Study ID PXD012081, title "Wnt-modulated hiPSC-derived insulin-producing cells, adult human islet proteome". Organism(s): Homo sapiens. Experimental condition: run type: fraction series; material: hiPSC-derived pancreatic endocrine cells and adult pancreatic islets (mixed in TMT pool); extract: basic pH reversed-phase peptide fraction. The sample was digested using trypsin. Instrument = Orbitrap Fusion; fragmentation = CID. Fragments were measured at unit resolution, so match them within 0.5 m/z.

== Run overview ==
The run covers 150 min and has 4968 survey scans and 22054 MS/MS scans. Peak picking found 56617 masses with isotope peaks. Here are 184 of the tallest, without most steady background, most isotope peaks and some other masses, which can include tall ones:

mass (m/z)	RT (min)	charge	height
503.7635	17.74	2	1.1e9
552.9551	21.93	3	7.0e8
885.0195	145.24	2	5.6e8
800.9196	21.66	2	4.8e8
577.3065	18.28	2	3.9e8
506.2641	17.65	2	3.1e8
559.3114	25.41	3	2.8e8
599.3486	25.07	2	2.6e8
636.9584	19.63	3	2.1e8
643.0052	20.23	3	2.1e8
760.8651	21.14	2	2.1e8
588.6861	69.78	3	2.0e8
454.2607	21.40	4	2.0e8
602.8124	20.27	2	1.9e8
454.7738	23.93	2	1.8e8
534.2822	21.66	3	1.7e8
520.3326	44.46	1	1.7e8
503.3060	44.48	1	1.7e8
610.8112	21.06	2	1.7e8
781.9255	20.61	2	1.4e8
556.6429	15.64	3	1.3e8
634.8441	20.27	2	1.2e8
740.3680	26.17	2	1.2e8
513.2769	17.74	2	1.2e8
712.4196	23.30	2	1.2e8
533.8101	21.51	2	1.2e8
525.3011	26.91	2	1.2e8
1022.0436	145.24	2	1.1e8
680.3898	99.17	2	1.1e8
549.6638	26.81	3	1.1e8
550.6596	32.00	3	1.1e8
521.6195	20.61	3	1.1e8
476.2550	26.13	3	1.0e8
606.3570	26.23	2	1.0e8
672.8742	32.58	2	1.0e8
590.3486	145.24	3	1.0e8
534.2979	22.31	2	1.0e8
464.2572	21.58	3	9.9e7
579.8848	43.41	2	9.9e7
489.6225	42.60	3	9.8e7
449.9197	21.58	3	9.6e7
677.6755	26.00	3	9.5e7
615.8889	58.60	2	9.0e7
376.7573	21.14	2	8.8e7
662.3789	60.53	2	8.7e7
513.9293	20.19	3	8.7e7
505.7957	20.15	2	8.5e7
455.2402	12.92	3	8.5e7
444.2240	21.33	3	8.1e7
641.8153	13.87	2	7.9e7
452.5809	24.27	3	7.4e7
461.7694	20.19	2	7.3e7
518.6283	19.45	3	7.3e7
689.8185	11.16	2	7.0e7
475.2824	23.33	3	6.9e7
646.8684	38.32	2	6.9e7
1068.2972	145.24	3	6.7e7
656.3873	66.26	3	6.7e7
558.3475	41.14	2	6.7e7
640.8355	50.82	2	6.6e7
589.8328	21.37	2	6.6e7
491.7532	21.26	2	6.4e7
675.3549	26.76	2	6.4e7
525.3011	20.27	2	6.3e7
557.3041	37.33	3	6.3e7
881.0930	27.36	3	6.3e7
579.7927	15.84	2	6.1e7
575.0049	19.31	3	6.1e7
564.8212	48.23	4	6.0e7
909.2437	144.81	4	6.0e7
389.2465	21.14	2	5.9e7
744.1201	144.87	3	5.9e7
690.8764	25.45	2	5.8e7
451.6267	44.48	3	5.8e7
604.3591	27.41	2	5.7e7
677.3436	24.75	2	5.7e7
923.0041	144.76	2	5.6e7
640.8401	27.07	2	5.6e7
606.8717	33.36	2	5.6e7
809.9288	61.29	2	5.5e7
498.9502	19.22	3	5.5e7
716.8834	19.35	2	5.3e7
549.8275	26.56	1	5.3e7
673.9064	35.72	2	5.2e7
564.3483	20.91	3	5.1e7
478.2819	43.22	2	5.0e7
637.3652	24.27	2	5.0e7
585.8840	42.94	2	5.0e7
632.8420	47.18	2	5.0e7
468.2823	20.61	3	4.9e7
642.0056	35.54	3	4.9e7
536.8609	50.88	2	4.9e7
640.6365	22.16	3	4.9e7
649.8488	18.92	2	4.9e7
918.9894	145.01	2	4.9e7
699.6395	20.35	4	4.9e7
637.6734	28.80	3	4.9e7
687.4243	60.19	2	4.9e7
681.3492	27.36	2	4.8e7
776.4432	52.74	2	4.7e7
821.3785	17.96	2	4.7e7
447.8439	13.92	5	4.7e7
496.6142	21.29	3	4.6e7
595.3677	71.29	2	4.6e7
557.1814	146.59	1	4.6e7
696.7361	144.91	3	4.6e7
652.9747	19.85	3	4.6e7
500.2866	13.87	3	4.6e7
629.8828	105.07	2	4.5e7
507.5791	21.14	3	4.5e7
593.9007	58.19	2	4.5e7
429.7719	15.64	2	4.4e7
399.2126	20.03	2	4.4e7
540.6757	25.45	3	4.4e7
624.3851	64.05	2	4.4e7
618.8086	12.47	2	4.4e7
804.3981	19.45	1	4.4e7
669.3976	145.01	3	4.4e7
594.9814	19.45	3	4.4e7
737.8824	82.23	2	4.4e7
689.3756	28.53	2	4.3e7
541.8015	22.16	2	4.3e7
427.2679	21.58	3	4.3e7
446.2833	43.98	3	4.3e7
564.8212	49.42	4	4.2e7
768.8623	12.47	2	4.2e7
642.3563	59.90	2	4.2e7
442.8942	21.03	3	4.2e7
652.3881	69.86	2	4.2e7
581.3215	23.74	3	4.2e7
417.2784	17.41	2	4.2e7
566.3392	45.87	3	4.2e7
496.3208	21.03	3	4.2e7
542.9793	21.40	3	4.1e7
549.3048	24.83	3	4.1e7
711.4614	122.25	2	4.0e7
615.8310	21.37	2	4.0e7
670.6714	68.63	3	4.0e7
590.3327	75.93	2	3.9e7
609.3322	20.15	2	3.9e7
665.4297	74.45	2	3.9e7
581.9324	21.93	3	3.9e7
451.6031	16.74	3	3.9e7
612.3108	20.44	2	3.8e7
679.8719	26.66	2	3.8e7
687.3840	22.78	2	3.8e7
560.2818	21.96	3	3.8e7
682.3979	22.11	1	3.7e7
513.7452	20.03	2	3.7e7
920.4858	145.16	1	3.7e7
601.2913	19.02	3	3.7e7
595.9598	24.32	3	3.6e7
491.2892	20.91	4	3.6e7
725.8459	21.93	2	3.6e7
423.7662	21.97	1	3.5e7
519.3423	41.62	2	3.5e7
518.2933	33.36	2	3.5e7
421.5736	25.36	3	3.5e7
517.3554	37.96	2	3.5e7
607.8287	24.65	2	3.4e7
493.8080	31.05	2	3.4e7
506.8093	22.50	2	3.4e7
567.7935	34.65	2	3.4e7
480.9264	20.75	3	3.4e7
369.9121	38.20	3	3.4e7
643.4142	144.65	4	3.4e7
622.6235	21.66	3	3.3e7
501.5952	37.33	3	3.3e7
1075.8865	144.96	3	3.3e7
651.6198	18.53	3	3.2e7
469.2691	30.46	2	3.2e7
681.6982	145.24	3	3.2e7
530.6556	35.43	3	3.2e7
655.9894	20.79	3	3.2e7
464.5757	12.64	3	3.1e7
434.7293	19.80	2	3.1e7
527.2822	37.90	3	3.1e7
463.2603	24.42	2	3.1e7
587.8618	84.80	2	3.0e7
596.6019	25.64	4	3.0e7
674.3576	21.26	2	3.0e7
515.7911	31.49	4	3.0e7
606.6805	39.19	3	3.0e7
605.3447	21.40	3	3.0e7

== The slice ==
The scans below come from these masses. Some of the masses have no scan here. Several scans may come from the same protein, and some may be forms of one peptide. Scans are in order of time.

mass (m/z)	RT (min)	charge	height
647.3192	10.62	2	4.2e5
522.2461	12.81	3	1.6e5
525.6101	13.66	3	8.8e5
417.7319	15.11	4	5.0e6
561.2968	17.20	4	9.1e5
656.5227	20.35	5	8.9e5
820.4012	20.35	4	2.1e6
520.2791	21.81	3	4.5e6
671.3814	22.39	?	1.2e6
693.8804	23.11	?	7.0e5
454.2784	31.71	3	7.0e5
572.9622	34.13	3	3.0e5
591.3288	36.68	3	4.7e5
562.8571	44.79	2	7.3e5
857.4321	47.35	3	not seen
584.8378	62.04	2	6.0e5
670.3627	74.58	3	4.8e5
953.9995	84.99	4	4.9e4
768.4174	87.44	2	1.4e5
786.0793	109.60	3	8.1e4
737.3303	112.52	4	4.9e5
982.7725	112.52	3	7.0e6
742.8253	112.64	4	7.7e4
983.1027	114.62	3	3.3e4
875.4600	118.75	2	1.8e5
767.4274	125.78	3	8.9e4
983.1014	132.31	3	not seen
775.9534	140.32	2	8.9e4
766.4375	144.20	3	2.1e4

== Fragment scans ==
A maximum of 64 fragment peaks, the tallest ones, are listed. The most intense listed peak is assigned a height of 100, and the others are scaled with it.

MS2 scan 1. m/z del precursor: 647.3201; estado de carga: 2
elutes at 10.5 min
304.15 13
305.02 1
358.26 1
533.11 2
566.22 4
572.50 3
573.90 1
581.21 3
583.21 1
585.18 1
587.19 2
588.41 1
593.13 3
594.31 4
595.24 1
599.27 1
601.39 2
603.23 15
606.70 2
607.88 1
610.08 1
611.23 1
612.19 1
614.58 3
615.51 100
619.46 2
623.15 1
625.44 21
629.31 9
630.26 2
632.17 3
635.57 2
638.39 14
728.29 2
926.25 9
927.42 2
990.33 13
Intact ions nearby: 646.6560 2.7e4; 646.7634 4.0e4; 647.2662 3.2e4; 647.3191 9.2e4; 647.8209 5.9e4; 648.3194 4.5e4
Assignments: y2 +ER at 304.15 | y4 +M[Oxidation]D at 566.22 | b4 at 728.29 | b6 +M[Oxidation]D at 990.33 | b3-H2O at 581.21 | parent-H2O^2 at 638.39
First choice: [TMT6plex]-QLQEM[Oxidation]DER
Confidence: 98%

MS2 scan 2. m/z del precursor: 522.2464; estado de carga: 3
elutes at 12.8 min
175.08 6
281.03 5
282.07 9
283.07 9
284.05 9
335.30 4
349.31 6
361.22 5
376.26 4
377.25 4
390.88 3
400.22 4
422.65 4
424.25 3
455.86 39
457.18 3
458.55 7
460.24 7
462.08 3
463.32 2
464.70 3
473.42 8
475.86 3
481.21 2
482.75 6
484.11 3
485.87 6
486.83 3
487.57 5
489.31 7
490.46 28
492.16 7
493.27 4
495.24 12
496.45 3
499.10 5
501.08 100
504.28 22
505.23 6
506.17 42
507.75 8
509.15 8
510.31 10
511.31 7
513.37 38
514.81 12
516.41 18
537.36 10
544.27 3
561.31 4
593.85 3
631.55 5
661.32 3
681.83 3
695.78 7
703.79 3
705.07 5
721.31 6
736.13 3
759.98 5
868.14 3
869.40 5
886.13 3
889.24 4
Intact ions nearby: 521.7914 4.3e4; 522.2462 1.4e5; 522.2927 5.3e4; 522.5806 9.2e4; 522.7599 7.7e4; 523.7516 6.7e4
Assignments: y1 +R at 175.08 | y4 +VGE at 460.24 | y5 +T at 561.31 | y6 +C[Carbamidomethyl] at 721.31 | y8^2 +C[Carbamidomethyl]M[Oxidation] at 514.81 | b2 +[TMT6plex]-GL at 400.22 | b3 +H at 537.36 | y8-H2O^2 or y8-NH3^2 at 506.17 | parent-H2O^3 at 516.41
First choice: [TMT6plex]-GLHC[Carbamidomethyl]M[Oxidation]C[Carbamidomethyl]TVGER
Confidence: 99%

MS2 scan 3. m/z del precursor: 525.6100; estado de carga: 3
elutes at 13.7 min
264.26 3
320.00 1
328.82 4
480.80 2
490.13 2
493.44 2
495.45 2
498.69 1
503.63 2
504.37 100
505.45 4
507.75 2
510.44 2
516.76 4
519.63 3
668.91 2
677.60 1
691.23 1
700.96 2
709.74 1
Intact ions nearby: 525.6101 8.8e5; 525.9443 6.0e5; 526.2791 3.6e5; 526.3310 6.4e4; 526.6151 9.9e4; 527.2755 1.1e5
Assignments: y4^2 at 264.26 | y5^2 +E at 328.82 | parent-H2O^3 at 519.63
First choice: [TMT6plex]-EAM[Oxidation]NVEEPVRR
Confidence: 90%

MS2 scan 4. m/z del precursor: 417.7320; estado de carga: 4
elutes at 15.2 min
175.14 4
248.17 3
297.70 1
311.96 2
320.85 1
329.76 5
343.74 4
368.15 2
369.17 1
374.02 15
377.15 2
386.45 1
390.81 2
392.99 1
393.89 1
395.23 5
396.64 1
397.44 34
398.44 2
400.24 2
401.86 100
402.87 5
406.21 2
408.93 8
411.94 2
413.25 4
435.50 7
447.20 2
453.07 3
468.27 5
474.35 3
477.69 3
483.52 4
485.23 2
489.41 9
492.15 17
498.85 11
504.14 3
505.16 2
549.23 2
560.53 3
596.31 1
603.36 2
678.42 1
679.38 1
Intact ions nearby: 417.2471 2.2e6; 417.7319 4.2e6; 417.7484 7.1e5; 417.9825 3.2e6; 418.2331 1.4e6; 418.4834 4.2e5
Assignments: nothing assigned
First choice: unidentified

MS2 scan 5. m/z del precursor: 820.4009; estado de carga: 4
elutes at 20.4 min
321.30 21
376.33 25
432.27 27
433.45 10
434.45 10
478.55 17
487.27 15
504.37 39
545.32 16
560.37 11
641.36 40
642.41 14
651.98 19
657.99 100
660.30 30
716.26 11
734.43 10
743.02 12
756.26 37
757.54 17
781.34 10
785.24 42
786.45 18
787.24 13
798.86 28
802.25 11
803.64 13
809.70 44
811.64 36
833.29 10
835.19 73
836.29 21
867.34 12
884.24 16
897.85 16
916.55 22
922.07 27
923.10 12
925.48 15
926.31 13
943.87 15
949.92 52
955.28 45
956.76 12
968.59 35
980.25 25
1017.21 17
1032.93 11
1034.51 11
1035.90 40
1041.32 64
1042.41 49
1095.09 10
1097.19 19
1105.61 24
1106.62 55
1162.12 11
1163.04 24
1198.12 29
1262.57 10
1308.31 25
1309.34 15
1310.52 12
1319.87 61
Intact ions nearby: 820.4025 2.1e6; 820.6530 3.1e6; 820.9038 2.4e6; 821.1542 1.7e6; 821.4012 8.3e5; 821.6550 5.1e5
Assignments: y1 +K[TMT6plex] at 376.33 | y2 +Q at 504.37 | y3 +H at 641.36 | y3^2 at 321.30 | y4 +D at 756.26 | y5 +Q at 884.24 | y6 +A at 955.28 | y11^2 at 743.02 | y13^3 +K[TMT6plex]E at 657.99 | y22^3 at 949.92 | b2 +[TMT6plex]-SD at 432.27 | b4 +GA at 560.37 | b6 +C[Carbamidomethyl]D at 835.19 | b11 at 1308.31 | b12^2 +K[TMT6plex] at 833.29 | b13^2 +E at 897.85 | b19^2 at 1198.12 | b21^2 +QD at 1319.87 | b23^3 +HQ at 968.59 | y2-NH3 at 487.27 | y5-NH3 at 867.34 | b16-H2O^2 at 1032.93 | b2 M+1 at 433.45 | y3 M+1 at 642.41 | b6 M+1 at 836.29 | b11 M+1 at 1309.34
First choice: [TMT6plex]-SDGAC[Carbamidomethyl]DSPSSDK[TMT6plex]ENSSQIAQDHQK[TMT6plex]
Confidence: 99%

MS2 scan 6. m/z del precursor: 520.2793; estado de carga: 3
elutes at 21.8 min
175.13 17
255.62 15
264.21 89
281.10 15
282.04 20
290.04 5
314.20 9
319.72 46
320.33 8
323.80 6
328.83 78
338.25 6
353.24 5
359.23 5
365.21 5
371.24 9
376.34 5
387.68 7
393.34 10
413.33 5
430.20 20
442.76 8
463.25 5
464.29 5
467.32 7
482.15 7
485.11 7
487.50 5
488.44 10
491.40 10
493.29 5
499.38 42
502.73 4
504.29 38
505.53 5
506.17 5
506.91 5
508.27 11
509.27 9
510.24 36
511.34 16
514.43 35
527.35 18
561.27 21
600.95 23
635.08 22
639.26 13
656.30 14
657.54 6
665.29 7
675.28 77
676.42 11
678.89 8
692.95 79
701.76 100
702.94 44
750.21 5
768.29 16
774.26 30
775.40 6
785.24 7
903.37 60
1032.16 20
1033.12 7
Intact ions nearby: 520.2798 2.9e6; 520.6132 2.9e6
Assignments: y1 +R at 175.13 | y4 +PVR at 527.35 | y4^2 at 264.21 | y5 +E at 656.30 | y5^2 at 328.83 | y6 +E at 785.24 | y6^2 at 393.34 | y7^2 +V at 442.76 | y10^2 +AMN at 600.95 | b1 +[TMT6plex]-E at 359.23 | b3 +AM at 561.27 | b3^2 at 281.10 | b4 +N at 675.28 | b5 +V at 774.26 | b5^2 at 387.68 | b6 +E at 903.37 | b10^2 at 692.95 | y2-NH3 at 314.20 | y4-NH3 at 510.24 | y5-NH3 at 639.26 | y3 or b2 at 430.20 | parent-H2O^3 at 514.43 | y4-NH3 M+1 at 511.34 | b4 M+1 at 676.42 | b5 M+1 at 775.40
First choice: [TMT6plex]-EAMNVEEPVRR
Confidence: 99%

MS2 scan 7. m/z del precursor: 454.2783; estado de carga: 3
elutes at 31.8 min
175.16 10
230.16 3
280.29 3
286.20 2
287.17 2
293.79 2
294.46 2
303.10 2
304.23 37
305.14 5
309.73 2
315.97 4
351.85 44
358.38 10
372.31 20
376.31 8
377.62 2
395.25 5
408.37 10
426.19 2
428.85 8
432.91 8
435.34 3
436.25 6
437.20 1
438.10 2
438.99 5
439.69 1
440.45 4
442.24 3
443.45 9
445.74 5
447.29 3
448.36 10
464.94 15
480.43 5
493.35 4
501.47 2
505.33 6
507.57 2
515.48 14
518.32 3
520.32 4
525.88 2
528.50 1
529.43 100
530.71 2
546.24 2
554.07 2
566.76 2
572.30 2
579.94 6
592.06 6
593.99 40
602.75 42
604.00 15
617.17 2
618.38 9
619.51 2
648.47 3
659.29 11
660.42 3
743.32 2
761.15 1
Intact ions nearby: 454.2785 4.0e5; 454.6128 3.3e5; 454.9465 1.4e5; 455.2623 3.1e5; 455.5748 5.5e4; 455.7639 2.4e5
Assignments: y1 +R at 175.16 | y2 +E at 304.23 | y4 +LE at 546.24 | y5 +I at 659.29 | b2^2 +[TMT6plex]-K[TMT6plex]D at 351.85 | b3^2 +I at 408.37 | b4^2 +L at 464.94 | b5^2 +E at 529.43 | b6^2 +E at 593.99 | y2-H2O at 286.20 | parent-H2O^3 at 448.36 | y5 M+1 at 660.42
First choice: [TMT6plex]-K[TMT6plex]DILEER
Confidence: 99%

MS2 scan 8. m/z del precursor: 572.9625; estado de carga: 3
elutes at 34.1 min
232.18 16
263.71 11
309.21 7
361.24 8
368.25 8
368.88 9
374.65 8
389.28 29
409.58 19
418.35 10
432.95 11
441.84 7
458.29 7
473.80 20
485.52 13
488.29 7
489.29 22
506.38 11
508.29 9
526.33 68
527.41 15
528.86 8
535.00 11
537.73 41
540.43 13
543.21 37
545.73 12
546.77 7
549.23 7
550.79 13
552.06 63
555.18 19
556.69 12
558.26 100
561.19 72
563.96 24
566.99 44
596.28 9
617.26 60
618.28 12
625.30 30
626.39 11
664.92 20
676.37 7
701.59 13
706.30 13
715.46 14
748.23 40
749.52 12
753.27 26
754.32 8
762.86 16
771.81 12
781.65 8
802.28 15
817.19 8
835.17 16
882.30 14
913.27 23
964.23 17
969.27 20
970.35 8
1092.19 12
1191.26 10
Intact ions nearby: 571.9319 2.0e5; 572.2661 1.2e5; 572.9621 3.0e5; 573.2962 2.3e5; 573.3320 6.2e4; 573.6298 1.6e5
Assignments: y3 +TLR at 389.28 | y4 +H at 526.33 | y4^2 at 263.71 | y5 +V at 625.30 | y6 +Q at 753.27 | y7 +E at 882.30 | y7^2 at 441.84 | y8 +S at 969.27 | y8^2 at 485.52 | y9^2 +M at 550.79 | b1 +[TMT6plex]-M at 361.24 | b2 +Q at 489.29 | b3 +Q at 617.26 | b3^2 at 309.21 | b4 +M at 748.23 | b5 +S at 835.17 | b6 +E at 964.23 | b8^2 +QV at 596.28 | b9^2 +H at 664.92 | b10^2 +T at 715.46 | b11^2 +L at 771.81 | y4-H2O at 508.29 | b5-H2O at 817.19 | b6-H2O^2 at 473.80 | b7-H2O^2 at 537.73 | b10-H2O^2 at 706.30 | b11-H2O^2 at 762.86 | parent-H2O^3 at 566.99 | y4 M+1 at 527.41 | b3 M+1 at 618.28 | y5 M+1 at 626.39 | y6 M+1 at 754.32 | y8 M+1 at 970.35
First choice: [TMT6plex]-MQQMSEQVHTLR
Confidence: 99%

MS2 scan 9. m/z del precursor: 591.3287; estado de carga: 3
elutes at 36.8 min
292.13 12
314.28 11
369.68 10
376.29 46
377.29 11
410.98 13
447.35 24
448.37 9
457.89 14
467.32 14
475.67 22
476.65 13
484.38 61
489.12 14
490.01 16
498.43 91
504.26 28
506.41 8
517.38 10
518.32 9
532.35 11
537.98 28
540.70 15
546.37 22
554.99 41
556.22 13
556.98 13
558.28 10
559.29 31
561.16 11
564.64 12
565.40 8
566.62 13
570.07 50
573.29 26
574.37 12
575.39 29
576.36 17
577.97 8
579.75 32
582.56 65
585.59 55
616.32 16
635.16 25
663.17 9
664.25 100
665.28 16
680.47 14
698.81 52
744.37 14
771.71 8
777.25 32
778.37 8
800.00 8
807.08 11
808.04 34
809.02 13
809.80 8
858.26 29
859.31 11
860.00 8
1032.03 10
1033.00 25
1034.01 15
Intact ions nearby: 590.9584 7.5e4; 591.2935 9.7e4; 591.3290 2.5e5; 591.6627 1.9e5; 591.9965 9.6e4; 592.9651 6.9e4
Assignments: y1 +K[TMT6plex] at 376.29 | y2 +Q at 504.26 | y3 +C[Carbamidomethyl] at 664.25 | y4 +L at 777.25 | y5^2 +H at 457.89 | b3 +[TMT6plex]-C[Carbamidomethyl]LI at 616.32 | b4 +Q at 744.37 | b5 +N at 858.26 | b6^2 +H at 498.43 | b7^2 +L at 554.99 | b9^2 +C[Carbamidomethyl]Q at 698.81 | y8^2 or b8^2 at 635.16 | parent-H2O^3 at 585.59 | y1 M+1 at 377.29 | y3 M+1 at 665.28 | y4 M+1 at 778.37 | b5 M+1 at 859.31
First choice: [TMT6plex]-C[Carbamidomethyl]LIQNHLC[Carbamidomethyl]QK[TMT6plex]
Confidence: 99%

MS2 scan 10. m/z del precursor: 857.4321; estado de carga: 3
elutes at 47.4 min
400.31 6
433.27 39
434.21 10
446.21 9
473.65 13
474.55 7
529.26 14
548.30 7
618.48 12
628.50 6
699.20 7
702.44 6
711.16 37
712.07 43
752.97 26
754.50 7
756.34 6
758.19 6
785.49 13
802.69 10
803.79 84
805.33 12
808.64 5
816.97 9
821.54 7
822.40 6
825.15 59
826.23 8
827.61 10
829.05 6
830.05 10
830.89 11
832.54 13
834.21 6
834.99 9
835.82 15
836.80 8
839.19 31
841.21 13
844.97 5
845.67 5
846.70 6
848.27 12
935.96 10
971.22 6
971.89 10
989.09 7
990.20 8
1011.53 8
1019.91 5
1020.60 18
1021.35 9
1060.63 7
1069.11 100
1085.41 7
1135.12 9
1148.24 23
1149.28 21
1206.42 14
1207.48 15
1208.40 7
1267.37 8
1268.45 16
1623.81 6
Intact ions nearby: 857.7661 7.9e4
Assignments: y2 +GK[TMT6plex] at 433.27 | y3 +N[Deamidated] at 548.30 | y6^2 +ELR at 473.65 | y15^2 at 935.96 | y16^2 +A at 971.89 | y17^2 +V at 1020.60 | y18^2 +E at 1085.41 | y19^2 +V at 1135.12 | b2 +[TMT6plex]-AV at 400.31 | b3 +E at 529.26 | b5 +VA at 699.20 | b6 +G at 756.34 | b14 at 1623.81 | b17^2 +ELR at 1011.53 | b18^2 +N[Deamidated] at 1069.11 | y13-H2O^2 at 841.21 | y11^2 or b12^2 at 711.16 | b14-H2O^2 or b14-NH3^2 at 803.79 | b9 or y8 at 1148.24 | y2 M+1 at 434.21
First choice: [TMT6plex]-AVEVAGNYDGESSDELRN[Deamidated]GK[TMT6plex] at M+1
Confidence: 90%

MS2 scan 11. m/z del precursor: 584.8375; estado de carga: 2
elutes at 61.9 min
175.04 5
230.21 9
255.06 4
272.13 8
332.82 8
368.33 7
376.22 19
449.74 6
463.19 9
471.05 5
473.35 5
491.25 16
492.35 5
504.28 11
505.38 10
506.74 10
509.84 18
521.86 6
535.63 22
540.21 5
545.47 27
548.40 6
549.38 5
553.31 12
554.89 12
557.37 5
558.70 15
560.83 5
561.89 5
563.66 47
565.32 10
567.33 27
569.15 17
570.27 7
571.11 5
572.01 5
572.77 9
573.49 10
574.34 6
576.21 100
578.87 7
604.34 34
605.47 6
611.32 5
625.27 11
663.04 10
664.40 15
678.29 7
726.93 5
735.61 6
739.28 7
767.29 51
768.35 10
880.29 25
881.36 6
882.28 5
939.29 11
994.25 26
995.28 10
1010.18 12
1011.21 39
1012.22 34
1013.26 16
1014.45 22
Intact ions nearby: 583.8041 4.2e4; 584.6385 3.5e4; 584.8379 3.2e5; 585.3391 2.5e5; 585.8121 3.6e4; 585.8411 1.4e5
Assignments: y1 +R at 175.04 | y4 +YLN at 565.32 | y5 +L at 678.29 | b3 +[TMT6plex]-GGF at 491.25 | b4 +L at 604.34 | b5 +Y at 767.29 | b6 +L at 880.29 | b7 +N at 994.25 | b3-H2O at 473.35 | a3 at 463.19 | a5 at 739.28 | b3 M+1 at 492.35 | b4 M+1 at 605.47 | b5 M+1 at 768.35 | b6 M+1 at 881.36 | b7 M+1 at 995.28
First choice: [TMT6plex]-GGFLYLNR
Confidence: 99%

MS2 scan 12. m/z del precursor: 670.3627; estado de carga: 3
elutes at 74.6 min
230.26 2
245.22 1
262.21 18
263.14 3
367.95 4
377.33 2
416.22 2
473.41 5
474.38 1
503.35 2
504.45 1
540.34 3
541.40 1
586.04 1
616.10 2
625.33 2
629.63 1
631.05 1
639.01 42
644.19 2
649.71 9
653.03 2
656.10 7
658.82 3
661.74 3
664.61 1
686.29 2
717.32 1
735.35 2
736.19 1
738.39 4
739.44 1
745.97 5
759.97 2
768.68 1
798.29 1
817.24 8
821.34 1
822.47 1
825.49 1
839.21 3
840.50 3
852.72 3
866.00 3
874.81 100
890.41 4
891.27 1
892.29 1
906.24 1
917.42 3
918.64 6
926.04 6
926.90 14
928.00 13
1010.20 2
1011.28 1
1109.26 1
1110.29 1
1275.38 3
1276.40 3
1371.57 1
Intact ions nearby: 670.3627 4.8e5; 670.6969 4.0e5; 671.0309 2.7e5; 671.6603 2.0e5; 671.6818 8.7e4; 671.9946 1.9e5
Assignments: y2 +SR at 262.21 | b2 +[TMT6plex]-FY at 540.34 | b3 +V at 639.01 | b4 +V at 738.39 | b5 +T at 839.21 | b9 at 1275.38 | b11^2 +K[TMT6plex]D at 874.81 | b2 M+1 at 541.40 | b4 M+1 at 739.44 | b9 M+1 at 1276.40
First choice: [TMT6plex]-FYVVTYTGDK[TMT6plex]DSR
Confidence: 99%

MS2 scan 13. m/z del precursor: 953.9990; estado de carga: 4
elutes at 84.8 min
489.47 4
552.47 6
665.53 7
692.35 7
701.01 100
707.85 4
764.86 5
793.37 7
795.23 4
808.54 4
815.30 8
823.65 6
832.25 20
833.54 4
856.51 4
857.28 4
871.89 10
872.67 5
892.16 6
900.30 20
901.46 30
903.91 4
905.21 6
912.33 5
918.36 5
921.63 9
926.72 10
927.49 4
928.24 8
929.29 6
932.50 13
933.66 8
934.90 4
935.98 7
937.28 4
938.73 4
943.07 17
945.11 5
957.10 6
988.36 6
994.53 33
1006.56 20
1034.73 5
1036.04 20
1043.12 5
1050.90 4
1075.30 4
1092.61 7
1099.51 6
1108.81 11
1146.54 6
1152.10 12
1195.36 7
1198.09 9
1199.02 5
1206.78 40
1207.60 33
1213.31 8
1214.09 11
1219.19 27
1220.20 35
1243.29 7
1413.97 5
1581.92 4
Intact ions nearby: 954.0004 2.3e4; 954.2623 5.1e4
Assignments: y2 +LK[TMT6plex] at 489.47 | y7^2 at 552.47 | y9^2 +PE at 665.53 | y10^2 +A at 701.01 | y14^2 at 901.46 | y17^2 +GLV at 1036.04 | y18^2 +I at 1092.61 | y25^3 at 994.53 | b5 at 832.25 | b6 +R at 988.36 | b10^2 at 707.85 | b11^2 +N at 764.86 | b13^2 +TI at 871.89 | b14^2 +G at 900.30 | b15^2 +L at 957.10 | b16^2 +V at 1006.56 | b20^2 at 1206.78 | b20-H2O^2 at 1198.09 | b5-NH3 or b12^2 at 815.30
First choice: [TMT6plex]-ETEQDRPSQNNTIGLVGQTDAPEVTREELK[TMT6plex]
Confidence: 99%

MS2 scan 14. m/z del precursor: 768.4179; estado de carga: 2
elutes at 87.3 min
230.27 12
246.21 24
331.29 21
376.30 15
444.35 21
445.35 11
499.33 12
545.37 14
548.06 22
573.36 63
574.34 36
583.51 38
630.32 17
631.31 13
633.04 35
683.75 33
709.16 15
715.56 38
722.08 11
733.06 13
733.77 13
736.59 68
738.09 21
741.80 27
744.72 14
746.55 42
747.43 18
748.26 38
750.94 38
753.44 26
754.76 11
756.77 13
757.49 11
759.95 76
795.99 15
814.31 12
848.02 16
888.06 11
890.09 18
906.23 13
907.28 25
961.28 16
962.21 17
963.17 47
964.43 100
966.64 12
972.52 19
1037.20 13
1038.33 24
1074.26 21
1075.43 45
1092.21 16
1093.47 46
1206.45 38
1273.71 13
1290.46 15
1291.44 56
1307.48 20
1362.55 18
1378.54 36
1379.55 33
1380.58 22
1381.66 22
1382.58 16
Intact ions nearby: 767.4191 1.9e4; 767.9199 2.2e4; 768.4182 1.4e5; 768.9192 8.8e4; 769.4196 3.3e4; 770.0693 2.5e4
Assignments: y2 +AR at 246.21 | y8 at 906.23 | y9 +G at 963.17 | b1 +[TMT6plex]-T at 331.29 | b2 +L at 444.35 | b3 +E at 573.36 | b4 +G at 630.32 | b6 +PS at 814.31 | a3 at 545.37
First choice: [TMT6plex]-TLEGPSFLSEAR
Confidence: 99%

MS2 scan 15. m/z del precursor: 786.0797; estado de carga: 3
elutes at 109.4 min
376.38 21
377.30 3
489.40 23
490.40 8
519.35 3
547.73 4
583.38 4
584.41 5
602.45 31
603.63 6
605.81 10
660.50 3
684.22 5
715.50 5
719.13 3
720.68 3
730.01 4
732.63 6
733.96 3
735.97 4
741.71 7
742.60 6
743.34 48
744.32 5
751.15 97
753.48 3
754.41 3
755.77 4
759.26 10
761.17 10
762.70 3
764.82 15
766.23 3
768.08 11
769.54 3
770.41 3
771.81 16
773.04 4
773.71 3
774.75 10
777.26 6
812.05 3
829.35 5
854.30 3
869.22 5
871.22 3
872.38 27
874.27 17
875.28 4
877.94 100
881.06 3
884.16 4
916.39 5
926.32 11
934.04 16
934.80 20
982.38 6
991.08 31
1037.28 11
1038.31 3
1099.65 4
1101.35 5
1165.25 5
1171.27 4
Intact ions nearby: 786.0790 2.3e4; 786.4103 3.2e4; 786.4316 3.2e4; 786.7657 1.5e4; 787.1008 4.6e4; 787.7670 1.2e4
Assignments: y1 +K[TMT6plex] at 376.38 | y2 +L at 489.40 | y3 +L at 602.45 | y4 +I at 715.50 | y5 +N at 829.35 | y6 +S at 916.39 | y10^2 at 660.50 | b6 at 761.17 | b7 +I at 874.27 | b8 +Y at 1037.28 | b13^2 at 764.82 | b15^2 +NI at 877.94 | b16^2 +L at 934.80 | b17^2 +L at 991.08 | y3-H2O at 584.41 | b6-H2O at 743.34 | y1 M+1 at 377.30 | y2 M+1 at 490.40 | y3 M+1 at 603.63 | b7 M+1 at 875.28 | b8 M+1 at 1038.31
First choice: [TMT6plex]-DSSNGAIYGADC[Carbamidomethyl]SNILLK[TMT6plex]
Confidence: 99%

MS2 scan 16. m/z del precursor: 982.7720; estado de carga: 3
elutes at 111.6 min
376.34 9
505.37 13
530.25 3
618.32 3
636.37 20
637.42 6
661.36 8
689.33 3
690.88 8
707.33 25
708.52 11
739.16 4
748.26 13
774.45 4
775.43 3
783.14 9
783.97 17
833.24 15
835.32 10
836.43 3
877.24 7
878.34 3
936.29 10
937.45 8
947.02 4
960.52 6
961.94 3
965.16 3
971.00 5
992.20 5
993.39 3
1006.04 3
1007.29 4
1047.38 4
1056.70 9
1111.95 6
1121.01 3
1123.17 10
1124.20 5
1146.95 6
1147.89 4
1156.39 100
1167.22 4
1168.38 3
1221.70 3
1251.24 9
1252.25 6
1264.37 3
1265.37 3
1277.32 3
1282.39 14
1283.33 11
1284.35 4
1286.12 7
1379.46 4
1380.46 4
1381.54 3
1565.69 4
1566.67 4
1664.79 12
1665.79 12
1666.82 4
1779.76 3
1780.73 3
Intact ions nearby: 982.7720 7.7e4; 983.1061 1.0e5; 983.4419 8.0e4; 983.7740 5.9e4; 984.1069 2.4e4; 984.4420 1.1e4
Assignments: y1 +K[TMT6plex] at 376.34 | y2 +E at 505.37 | y3 +M at 636.37 | y4 +A at 707.33 | y5 +Q at 835.32 | y6 +T at 936.29 | y7 +A at 1007.29 | y9 +DC[Carbamidomethyl] at 1282.39 | b3 +[TMT6plex]-NAD at 530.25 | b4 +M at 661.36 | b5 +S at 748.26 | b6 +E at 877.24 | b7 +D at 992.20 | b8 +M at 1123.17 | b9 +Q at 1251.24 | b10 +Q at 1379.46 | b12 +DA at 1565.69 | b12^2 at 783.14 | b13 +V at 1664.79 | b13^2 at 833.24 | b14 +D at 1779.76 | b16^2 +C[Carbamidomethyl]A at 1006.04 | b17^2 +T at 1056.70 | b19^2 +QA at 1156.39 | b20^2 +M at 1221.70 | b21^2 +E at 1286.12 | y3-H2O at 618.32 | y4-H2O at 689.33 | b17-H2O^2 at 1047.38 | b19-H2O^2 at 1146.95 | y3 M+1 at 637.42 | y4 M+1 at 708.52 | y5 M+1 at 836.43 | b6 M+1 at 878.34 | b7 M+1 at 993.39 | b8 M+1 at 1124.20 | b9 M+1 at 1252.25 | y9 M+1 at 1283.33 | b10 M+1 at 1380.46 | b12 M+1 at 1566.67 | b13 M+1 at 1665.79 | b14 M+1 at 1780.73
First choice: [TMT6plex]-NADMSEDMQQDAVDC[Carbamidomethyl]ATQAMEK[TMT6plex]
Confidence: 99%

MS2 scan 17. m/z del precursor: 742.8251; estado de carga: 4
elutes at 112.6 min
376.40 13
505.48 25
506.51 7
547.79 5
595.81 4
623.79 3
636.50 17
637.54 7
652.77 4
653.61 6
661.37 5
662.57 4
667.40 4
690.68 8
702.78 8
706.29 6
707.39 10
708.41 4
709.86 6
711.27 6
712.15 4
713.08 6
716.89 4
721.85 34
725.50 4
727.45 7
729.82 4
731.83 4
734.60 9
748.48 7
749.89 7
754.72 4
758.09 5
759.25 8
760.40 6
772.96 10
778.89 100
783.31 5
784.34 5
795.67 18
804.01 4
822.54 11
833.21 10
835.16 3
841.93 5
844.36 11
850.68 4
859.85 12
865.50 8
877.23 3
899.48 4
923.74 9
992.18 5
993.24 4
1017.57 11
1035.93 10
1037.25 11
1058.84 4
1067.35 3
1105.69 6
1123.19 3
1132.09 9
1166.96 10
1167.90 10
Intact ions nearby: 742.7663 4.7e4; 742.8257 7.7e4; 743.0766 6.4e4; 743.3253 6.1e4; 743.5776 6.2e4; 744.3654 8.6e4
Relative to scan 16, this peptide measures about 21.98 Da heavier. Shared peaks include that scan's b4, b5, b13^2, y1, y2, y3 and y4. Moved by the same mass, divided by the ion's charge: scan 16's b19^2 to 1166.96.
Assignments: y1 +K[TMT6plex] at 376.40 | y2 +E at 505.48 | y3 +M at 636.50 | y4 +A at 707.39 | y10^2 at 702.78 | y12^2 +DA at 795.67 | y13^2 +Q at 859.85 | y14^2 +Q at 923.74 | b4 at 661.37 | b5 +S at 748.48 | b13^2 at 833.21 | b19^2 at 1166.96 | y2 M+1 at 506.51 | y3 M+1 at 637.54 | y4 M+1 at 708.41
First choice: [TMT6plex]-NADMSEDMQQDAVDC[Carbamidomethyl]ATQAMEK[TMT6plex] + a sodium ion in place of a proton (+21.982 Da) (site open)
Confidence: 90%

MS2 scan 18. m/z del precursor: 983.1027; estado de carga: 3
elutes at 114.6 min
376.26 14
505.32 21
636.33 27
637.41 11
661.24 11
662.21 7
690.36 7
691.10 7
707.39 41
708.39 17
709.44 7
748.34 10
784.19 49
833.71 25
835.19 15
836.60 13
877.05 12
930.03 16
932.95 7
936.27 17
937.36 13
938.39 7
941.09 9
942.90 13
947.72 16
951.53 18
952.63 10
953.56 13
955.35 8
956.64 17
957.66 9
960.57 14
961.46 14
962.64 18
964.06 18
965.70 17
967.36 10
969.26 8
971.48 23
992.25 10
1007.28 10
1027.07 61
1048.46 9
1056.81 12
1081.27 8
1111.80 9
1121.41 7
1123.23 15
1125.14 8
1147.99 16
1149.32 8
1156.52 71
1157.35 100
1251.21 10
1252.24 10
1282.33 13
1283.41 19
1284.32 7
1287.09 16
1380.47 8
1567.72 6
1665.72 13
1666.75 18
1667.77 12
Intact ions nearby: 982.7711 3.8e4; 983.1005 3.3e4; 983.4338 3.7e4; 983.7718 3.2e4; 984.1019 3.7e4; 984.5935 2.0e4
Assignments: y1 +K[TMT6plex] at 376.26 | y2 +E at 505.32 | y3 +M at 636.33 | y4 +A at 707.39 | y12 at 1567.72 | b4 at 661.24 | b5 +S at 748.34 | b7 +ED at 992.25 | b10 +MQ[Deamidated]Q at 1380.47 | b13 +DAV at 1665.72 | b13^2 at 833.71 | b17^2 at 1056.81 | b18^2 +Q at 1121.41 | b19^2 +A at 1156.52 | y4-NH3 at 690.36 | y16-H2O^2 at 1027.07 | y12^2 or b12^2 at 784.19 | y3 M+1 at 637.41 | y4 M+1 at 708.39
First choice: [TMT6plex]-NADMSEDMQ[Deamidated]QDAVDC[Carbamidomethyl]ATQAMEK[TMT6plex]
Confidence: 45%
Other possibilities: [TMT6plex]-NADMSEDMQQ[Deamidated]DAVDC[Carbamidomethyl]ATQAMEK[TMT6plex] - 45%; [TMT6plex]-N[Deamidated]ADMSEDMQQDAVDC[Carbamidomethyl]ATQAMEK[TMT6plex] - 10%

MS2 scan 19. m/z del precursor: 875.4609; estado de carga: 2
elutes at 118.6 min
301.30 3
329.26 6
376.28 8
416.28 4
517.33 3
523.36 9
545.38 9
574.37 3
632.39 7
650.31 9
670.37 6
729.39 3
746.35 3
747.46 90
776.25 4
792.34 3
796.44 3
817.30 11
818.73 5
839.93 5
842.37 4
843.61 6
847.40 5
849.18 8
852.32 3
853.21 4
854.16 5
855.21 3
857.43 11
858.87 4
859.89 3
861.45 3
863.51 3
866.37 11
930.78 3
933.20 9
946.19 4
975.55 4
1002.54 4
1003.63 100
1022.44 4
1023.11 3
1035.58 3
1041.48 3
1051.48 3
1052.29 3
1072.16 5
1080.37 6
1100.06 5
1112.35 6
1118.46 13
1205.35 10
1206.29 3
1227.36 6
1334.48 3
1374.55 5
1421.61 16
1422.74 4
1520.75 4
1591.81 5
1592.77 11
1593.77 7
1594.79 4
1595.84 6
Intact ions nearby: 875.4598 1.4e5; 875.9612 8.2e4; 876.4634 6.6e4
Assignments: y1 +K[TMT6plex] at 376.28 | y2 +F at 523.36 | y3 +F at 670.37 | y4 +F at 817.30 | y6 +GE at 1003.63 | y7 +N[Deamidated] at 1118.46 | y8 +S at 1205.35 | y9 +E at 1334.48 | y10 +S at 1421.61 | b1 +[TMT6plex]-V at 329.26 | b2 +S at 416.28 | b3 +E at 545.38 | b4 +S at 632.39 | b5 +N[Deamidated] at 747.46 | b7 +GE at 933.20 | b8 +F at 1080.37 | b9 +F at 1227.36 | b10 +F at 1374.55 | b5-H2O at 729.39 | a1 at 301.30 | a3 at 517.33 | parent-H2O^2 at 866.37 | y8 M+1 at 1206.29 | y10 M+1 at 1422.74
First choice: [TMT6plex]-VSESN[Deamidated]GEFFFK[TMT6plex]
Confidence: 99%

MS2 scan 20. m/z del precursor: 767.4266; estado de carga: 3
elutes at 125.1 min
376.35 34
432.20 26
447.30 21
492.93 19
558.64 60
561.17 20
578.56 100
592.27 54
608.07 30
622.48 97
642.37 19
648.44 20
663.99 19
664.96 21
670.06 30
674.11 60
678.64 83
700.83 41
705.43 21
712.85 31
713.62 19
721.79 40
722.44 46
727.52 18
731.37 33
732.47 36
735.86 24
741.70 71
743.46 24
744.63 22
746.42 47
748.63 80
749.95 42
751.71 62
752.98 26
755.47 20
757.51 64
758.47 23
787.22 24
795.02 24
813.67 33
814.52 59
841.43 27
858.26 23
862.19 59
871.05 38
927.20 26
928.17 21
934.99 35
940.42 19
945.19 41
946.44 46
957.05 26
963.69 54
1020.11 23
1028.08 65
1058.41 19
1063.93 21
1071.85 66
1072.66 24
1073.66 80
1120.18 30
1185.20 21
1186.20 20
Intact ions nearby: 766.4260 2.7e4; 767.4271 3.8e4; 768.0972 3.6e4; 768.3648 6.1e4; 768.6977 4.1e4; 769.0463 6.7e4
Assignments: y4 at 432.20 | y5 +E at 561.17 | y6 +L at 674.11 | y7 +I at 787.22 | y8 +A at 858.26 | y9 +S at 945.19 | y10 +L at 1058.41 | b8^2 at 678.64 | b9^2 +S at 721.79 | b10^2 +A at 757.51 | b13^2 +ILE at 934.99 | b14^2 +G at 963.69 | b15^2 +E at 1028.08 | b16^2 +A at 1063.93 | y15^2 or b11^2 at 813.67
First choice: [TMT6plex]-SK[TMT6plex]FYGNSLSAILEGEAR
Confidence: 99%

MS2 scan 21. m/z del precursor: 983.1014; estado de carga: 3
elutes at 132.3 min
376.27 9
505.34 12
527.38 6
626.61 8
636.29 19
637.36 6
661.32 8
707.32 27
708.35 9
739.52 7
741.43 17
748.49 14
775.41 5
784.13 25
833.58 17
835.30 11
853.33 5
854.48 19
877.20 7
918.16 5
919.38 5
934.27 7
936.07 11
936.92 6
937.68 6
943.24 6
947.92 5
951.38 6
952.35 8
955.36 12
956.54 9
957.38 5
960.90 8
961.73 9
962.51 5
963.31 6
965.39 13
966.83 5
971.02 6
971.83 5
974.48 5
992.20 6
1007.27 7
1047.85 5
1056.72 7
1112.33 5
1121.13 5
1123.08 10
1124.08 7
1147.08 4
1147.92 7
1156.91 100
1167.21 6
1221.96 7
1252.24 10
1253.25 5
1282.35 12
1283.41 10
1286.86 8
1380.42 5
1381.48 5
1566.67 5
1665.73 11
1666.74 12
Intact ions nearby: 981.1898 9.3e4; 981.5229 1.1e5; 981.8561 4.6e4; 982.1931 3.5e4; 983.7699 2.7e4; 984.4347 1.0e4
Relative to scan 16, this peptide measures about 0.99 Da heavier. The peaks in common include scan 16's b13^2, b20^2, y1, y2, y3, y4, y5 and y9.
Assignments: y1 +K[TMT6plex] at 376.27 | y2 +E at 505.34 | y3 +M at 636.29 | y4 +A at 707.32 | y5 +Q at 835.30 | y9 at 1282.35 | y10 +V at 1381.48 | b4 at 661.32 | b6 +SE at 877.20 | b7 +D at 992.20 | b9 +MQ[Deamidated] at 1252.24 | b9^2 at 626.61 | b10 +Q at 1380.42 | b12 +DA at 1566.67 | b13 +V at 1665.73 | b13^2 at 833.58 | b15^2 +DC[Carbamidomethyl] at 971.02 | b18^2 +ATQ at 1121.13 | b19^2 +A at 1156.91 | b20^2 +M at 1221.96 | y6-NH3 at 919.38 | b7-H2O at 974.48 | b15-H2O^2 at 961.73 | b17-H2O^2 at 1047.85 | b11^2 or b5 at 748.49 | b12^2 or y12^2 at 784.13 | y3 M+1 at 637.36 | y4 M+1 at 708.35 | b9 M+1 at 1253.25 | y9 M+1 at 1283.41 | b13 M+1 at 1666.74
First choice: [TMT6plex]-NADMSEDMQ[Deamidated]QDAVDC[Carbamidomethyl]ATQAMEK[TMT6plex]
Confidence: 70%
Other possibilities: [TMT6plex]-NADMSEDMQQ[Deamidated]DAVDC[Carbamidomethyl]ATQAMEK[TMT6plex] - 20%

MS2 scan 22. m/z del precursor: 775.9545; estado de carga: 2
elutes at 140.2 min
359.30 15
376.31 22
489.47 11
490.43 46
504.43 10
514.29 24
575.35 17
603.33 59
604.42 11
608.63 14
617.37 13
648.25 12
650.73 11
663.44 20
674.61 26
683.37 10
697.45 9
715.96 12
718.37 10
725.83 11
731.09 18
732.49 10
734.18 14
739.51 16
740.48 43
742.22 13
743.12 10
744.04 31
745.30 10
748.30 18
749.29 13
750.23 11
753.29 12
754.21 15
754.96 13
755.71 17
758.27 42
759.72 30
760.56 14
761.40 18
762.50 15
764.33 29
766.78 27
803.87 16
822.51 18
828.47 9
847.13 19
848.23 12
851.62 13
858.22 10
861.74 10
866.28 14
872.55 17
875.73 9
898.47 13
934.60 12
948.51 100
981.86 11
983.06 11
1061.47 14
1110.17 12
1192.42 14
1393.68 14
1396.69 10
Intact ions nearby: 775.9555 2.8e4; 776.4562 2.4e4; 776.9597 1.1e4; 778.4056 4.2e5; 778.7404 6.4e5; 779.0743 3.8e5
Assignments: y1 +K[TMT6plex] at 376.31 | y2 +Q at 504.43 | y3 +L at 617.37 | y4 +F at 764.33 | y5 +S at 851.62 | y6 +P at 948.51 | y7 +L at 1061.47 | b1 +[TMT6plex]-E at 359.30 | b2 +M at 490.43 | b3 +L at 603.33 | b6 +PSF at 934.60 | a3 at 575.35 | b3 M+1 at 604.42
First choice: [TMT6plex]-EMLPSFLQK[TMT6plex]
Confidence: 99%

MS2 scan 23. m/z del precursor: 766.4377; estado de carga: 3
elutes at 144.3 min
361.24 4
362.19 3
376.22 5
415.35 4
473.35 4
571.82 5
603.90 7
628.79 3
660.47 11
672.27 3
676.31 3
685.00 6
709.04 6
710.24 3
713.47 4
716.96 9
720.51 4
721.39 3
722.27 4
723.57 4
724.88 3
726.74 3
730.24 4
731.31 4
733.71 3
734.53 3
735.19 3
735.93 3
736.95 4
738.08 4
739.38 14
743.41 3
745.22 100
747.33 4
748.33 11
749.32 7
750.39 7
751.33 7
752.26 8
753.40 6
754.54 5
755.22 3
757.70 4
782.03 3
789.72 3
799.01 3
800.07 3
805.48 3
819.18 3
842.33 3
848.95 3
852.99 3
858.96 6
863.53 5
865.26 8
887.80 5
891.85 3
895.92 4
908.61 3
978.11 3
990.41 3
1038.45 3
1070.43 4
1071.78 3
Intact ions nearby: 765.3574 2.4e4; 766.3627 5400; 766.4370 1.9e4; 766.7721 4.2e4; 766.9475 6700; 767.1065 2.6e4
Assignments: y6 at 752.26 | b7^2 at 660.47 | b8^2 +L at 716.96
First choice: [TMT6plex]-K[TMT6plex]LEM[Oxidation]TELLLQQFSSR
Confidence: 90%

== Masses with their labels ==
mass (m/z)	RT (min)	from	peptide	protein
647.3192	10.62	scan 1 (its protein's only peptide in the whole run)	[TMT6plex]-QLQEM[Oxidation]DER	FNBP1L (rests on one peptide)
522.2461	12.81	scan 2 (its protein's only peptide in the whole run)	[TMT6plex]-GLHC[Carbamidomethyl]M[Oxidation]C[Carbamidomethyl]TVGER	KLHL13 (rests on one peptide)
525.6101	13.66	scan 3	[TMT6plex]-EAM[Oxidation]NVEEPVRR	PTPN13
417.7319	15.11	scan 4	no label	-
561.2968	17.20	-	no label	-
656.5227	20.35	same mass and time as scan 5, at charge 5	[TMT6plex]-SDGAC[Carbamidomethyl]DSPSSDK[TMT6plex]ENSSQIAQDHQK[TMT6plex]	BAZ1B
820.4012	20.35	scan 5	[TMT6plex]-SDGAC[Carbamidomethyl]DSPSSDK[TMT6plex]ENSSQIAQDHQK[TMT6plex]	BAZ1B
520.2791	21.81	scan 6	[TMT6plex]-EAMNVEEPVRR	PTPN13
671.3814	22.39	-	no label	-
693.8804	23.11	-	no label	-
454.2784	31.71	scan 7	[TMT6plex]-K[TMT6plex]DILEER	PTPN13 (or a close relative)
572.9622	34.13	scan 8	[TMT6plex]-MQQMSEQVHTLR	GOLGA2
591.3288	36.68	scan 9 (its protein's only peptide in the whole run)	[TMT6plex]-C[Carbamidomethyl]LIQNHLC[Carbamidomethyl]QK[TMT6plex]	PAN2 (rests on one peptide)
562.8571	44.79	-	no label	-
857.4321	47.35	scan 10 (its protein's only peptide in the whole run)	[TMT6plex]-AVEVAGNYDGESSDELRN[Deamidated]GK[TMT6plex] at M+1	ATM (rests on one peptide)
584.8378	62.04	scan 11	[TMT6plex]-GGFLYLNR	BAZ1B
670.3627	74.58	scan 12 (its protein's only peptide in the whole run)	[TMT6plex]-FYVVTYTGDK[TMT6plex]DSR	CHD3 (rests on one peptide)
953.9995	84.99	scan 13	[TMT6plex]-ETEQDRPSQNNTIGLVGQTDAPEVTREELK[TMT6plex]	INTS2
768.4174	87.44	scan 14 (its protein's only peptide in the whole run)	[TMT6plex]-TLEGPSFLSEAR	NAALADL2 (rests on one peptide)
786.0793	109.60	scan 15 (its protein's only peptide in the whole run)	[TMT6plex]-DSSNGAIYGADC[Carbamidomethyl]SNILLK[TMT6plex]	ATM (rests on one peptide)
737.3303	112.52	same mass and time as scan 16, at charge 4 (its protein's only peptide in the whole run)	[TMT6plex]-NADMSEDMQQDAVDC[Carbamidomethyl]ATQAMEK[TMT6plex]	DYNLL2 (rests on one peptide)
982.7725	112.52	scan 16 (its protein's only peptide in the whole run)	[TMT6plex]-NADMSEDMQQDAVDC[Carbamidomethyl]ATQAMEK[TMT6plex]	DYNLL2 (rests on one peptide)
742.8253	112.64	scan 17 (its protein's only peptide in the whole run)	[TMT6plex]-NADMSEDMQQDAVDC[Carbamidomethyl]ATQAMEK[TMT6plex] and a sodium ion in place of a proton (+21.982 Da), position not fixed by the fragments	DYNLL2 (rests on one peptide)
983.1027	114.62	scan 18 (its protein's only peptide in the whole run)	[TMT6plex]-NADMSEDMQ[Deamidated]QDAVDC[Carbamidomethyl]ATQAMEK[TMT6plex] (site uncertain)	DYNLL2 (rests on one peptide)
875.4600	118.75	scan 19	[TMT6plex]-VSESN[Deamidated]GEFFFK[TMT6plex]	INTS2
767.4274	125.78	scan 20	[TMT6plex]-SK[TMT6plex]FYGNSLSAILEGEAR	OSBPL8
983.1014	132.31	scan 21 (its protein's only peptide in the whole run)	[TMT6plex]-NADMSEDMQ[Deamidated]QDAVDC[Carbamidomethyl]ATQAMEK[TMT6plex] (site uncertain)	DYNLL2 (rests on one peptide)
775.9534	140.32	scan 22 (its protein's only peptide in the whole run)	[TMT6plex]-EMLPSFLQK[TMT6plex]	OSBPL1A (rests on one peptide)
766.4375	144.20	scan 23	[TMT6plex]-K[TMT6plex]LEM[Oxidation]TELLLQQFSSR	GOLGA2

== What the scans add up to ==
- Scans 3, 6 and 7: 2 peptides of Tyrosine-protein phosphatase non-receptor type 13 (PTPN13, Q12923). These scans cover residues 393-403 and 685-691 of its 2485 residues. 1 of the peptides could also come from a close relative.
- Scans 5 and 11: 2 peptides of Tyrosine-protein kinase BAZ1B (BAZ1B, Q9UIG0). These scans cover residues 152-175 and 646-653 of its 1483 residues.
- Scans 8 and 23: 2 peptides of Golgin subfamily A member 2 (GOLGA2, Q08379). These scans cover residues 341-355 and 411-422 of its 1002 residues.
- Scans 10 and 15: 2 peptides of Serine-protein kinase ATM (ATM, Q13315). These scans cover residues 130-147 and 2364-2383 of its 3056 residues.
- Scans 13 and 19: 2 peptides of Integrator complex subunit 2 (INTS2, Q9H0H0). These scans cover residues 153-163 and 898-927 of its 1204 residues.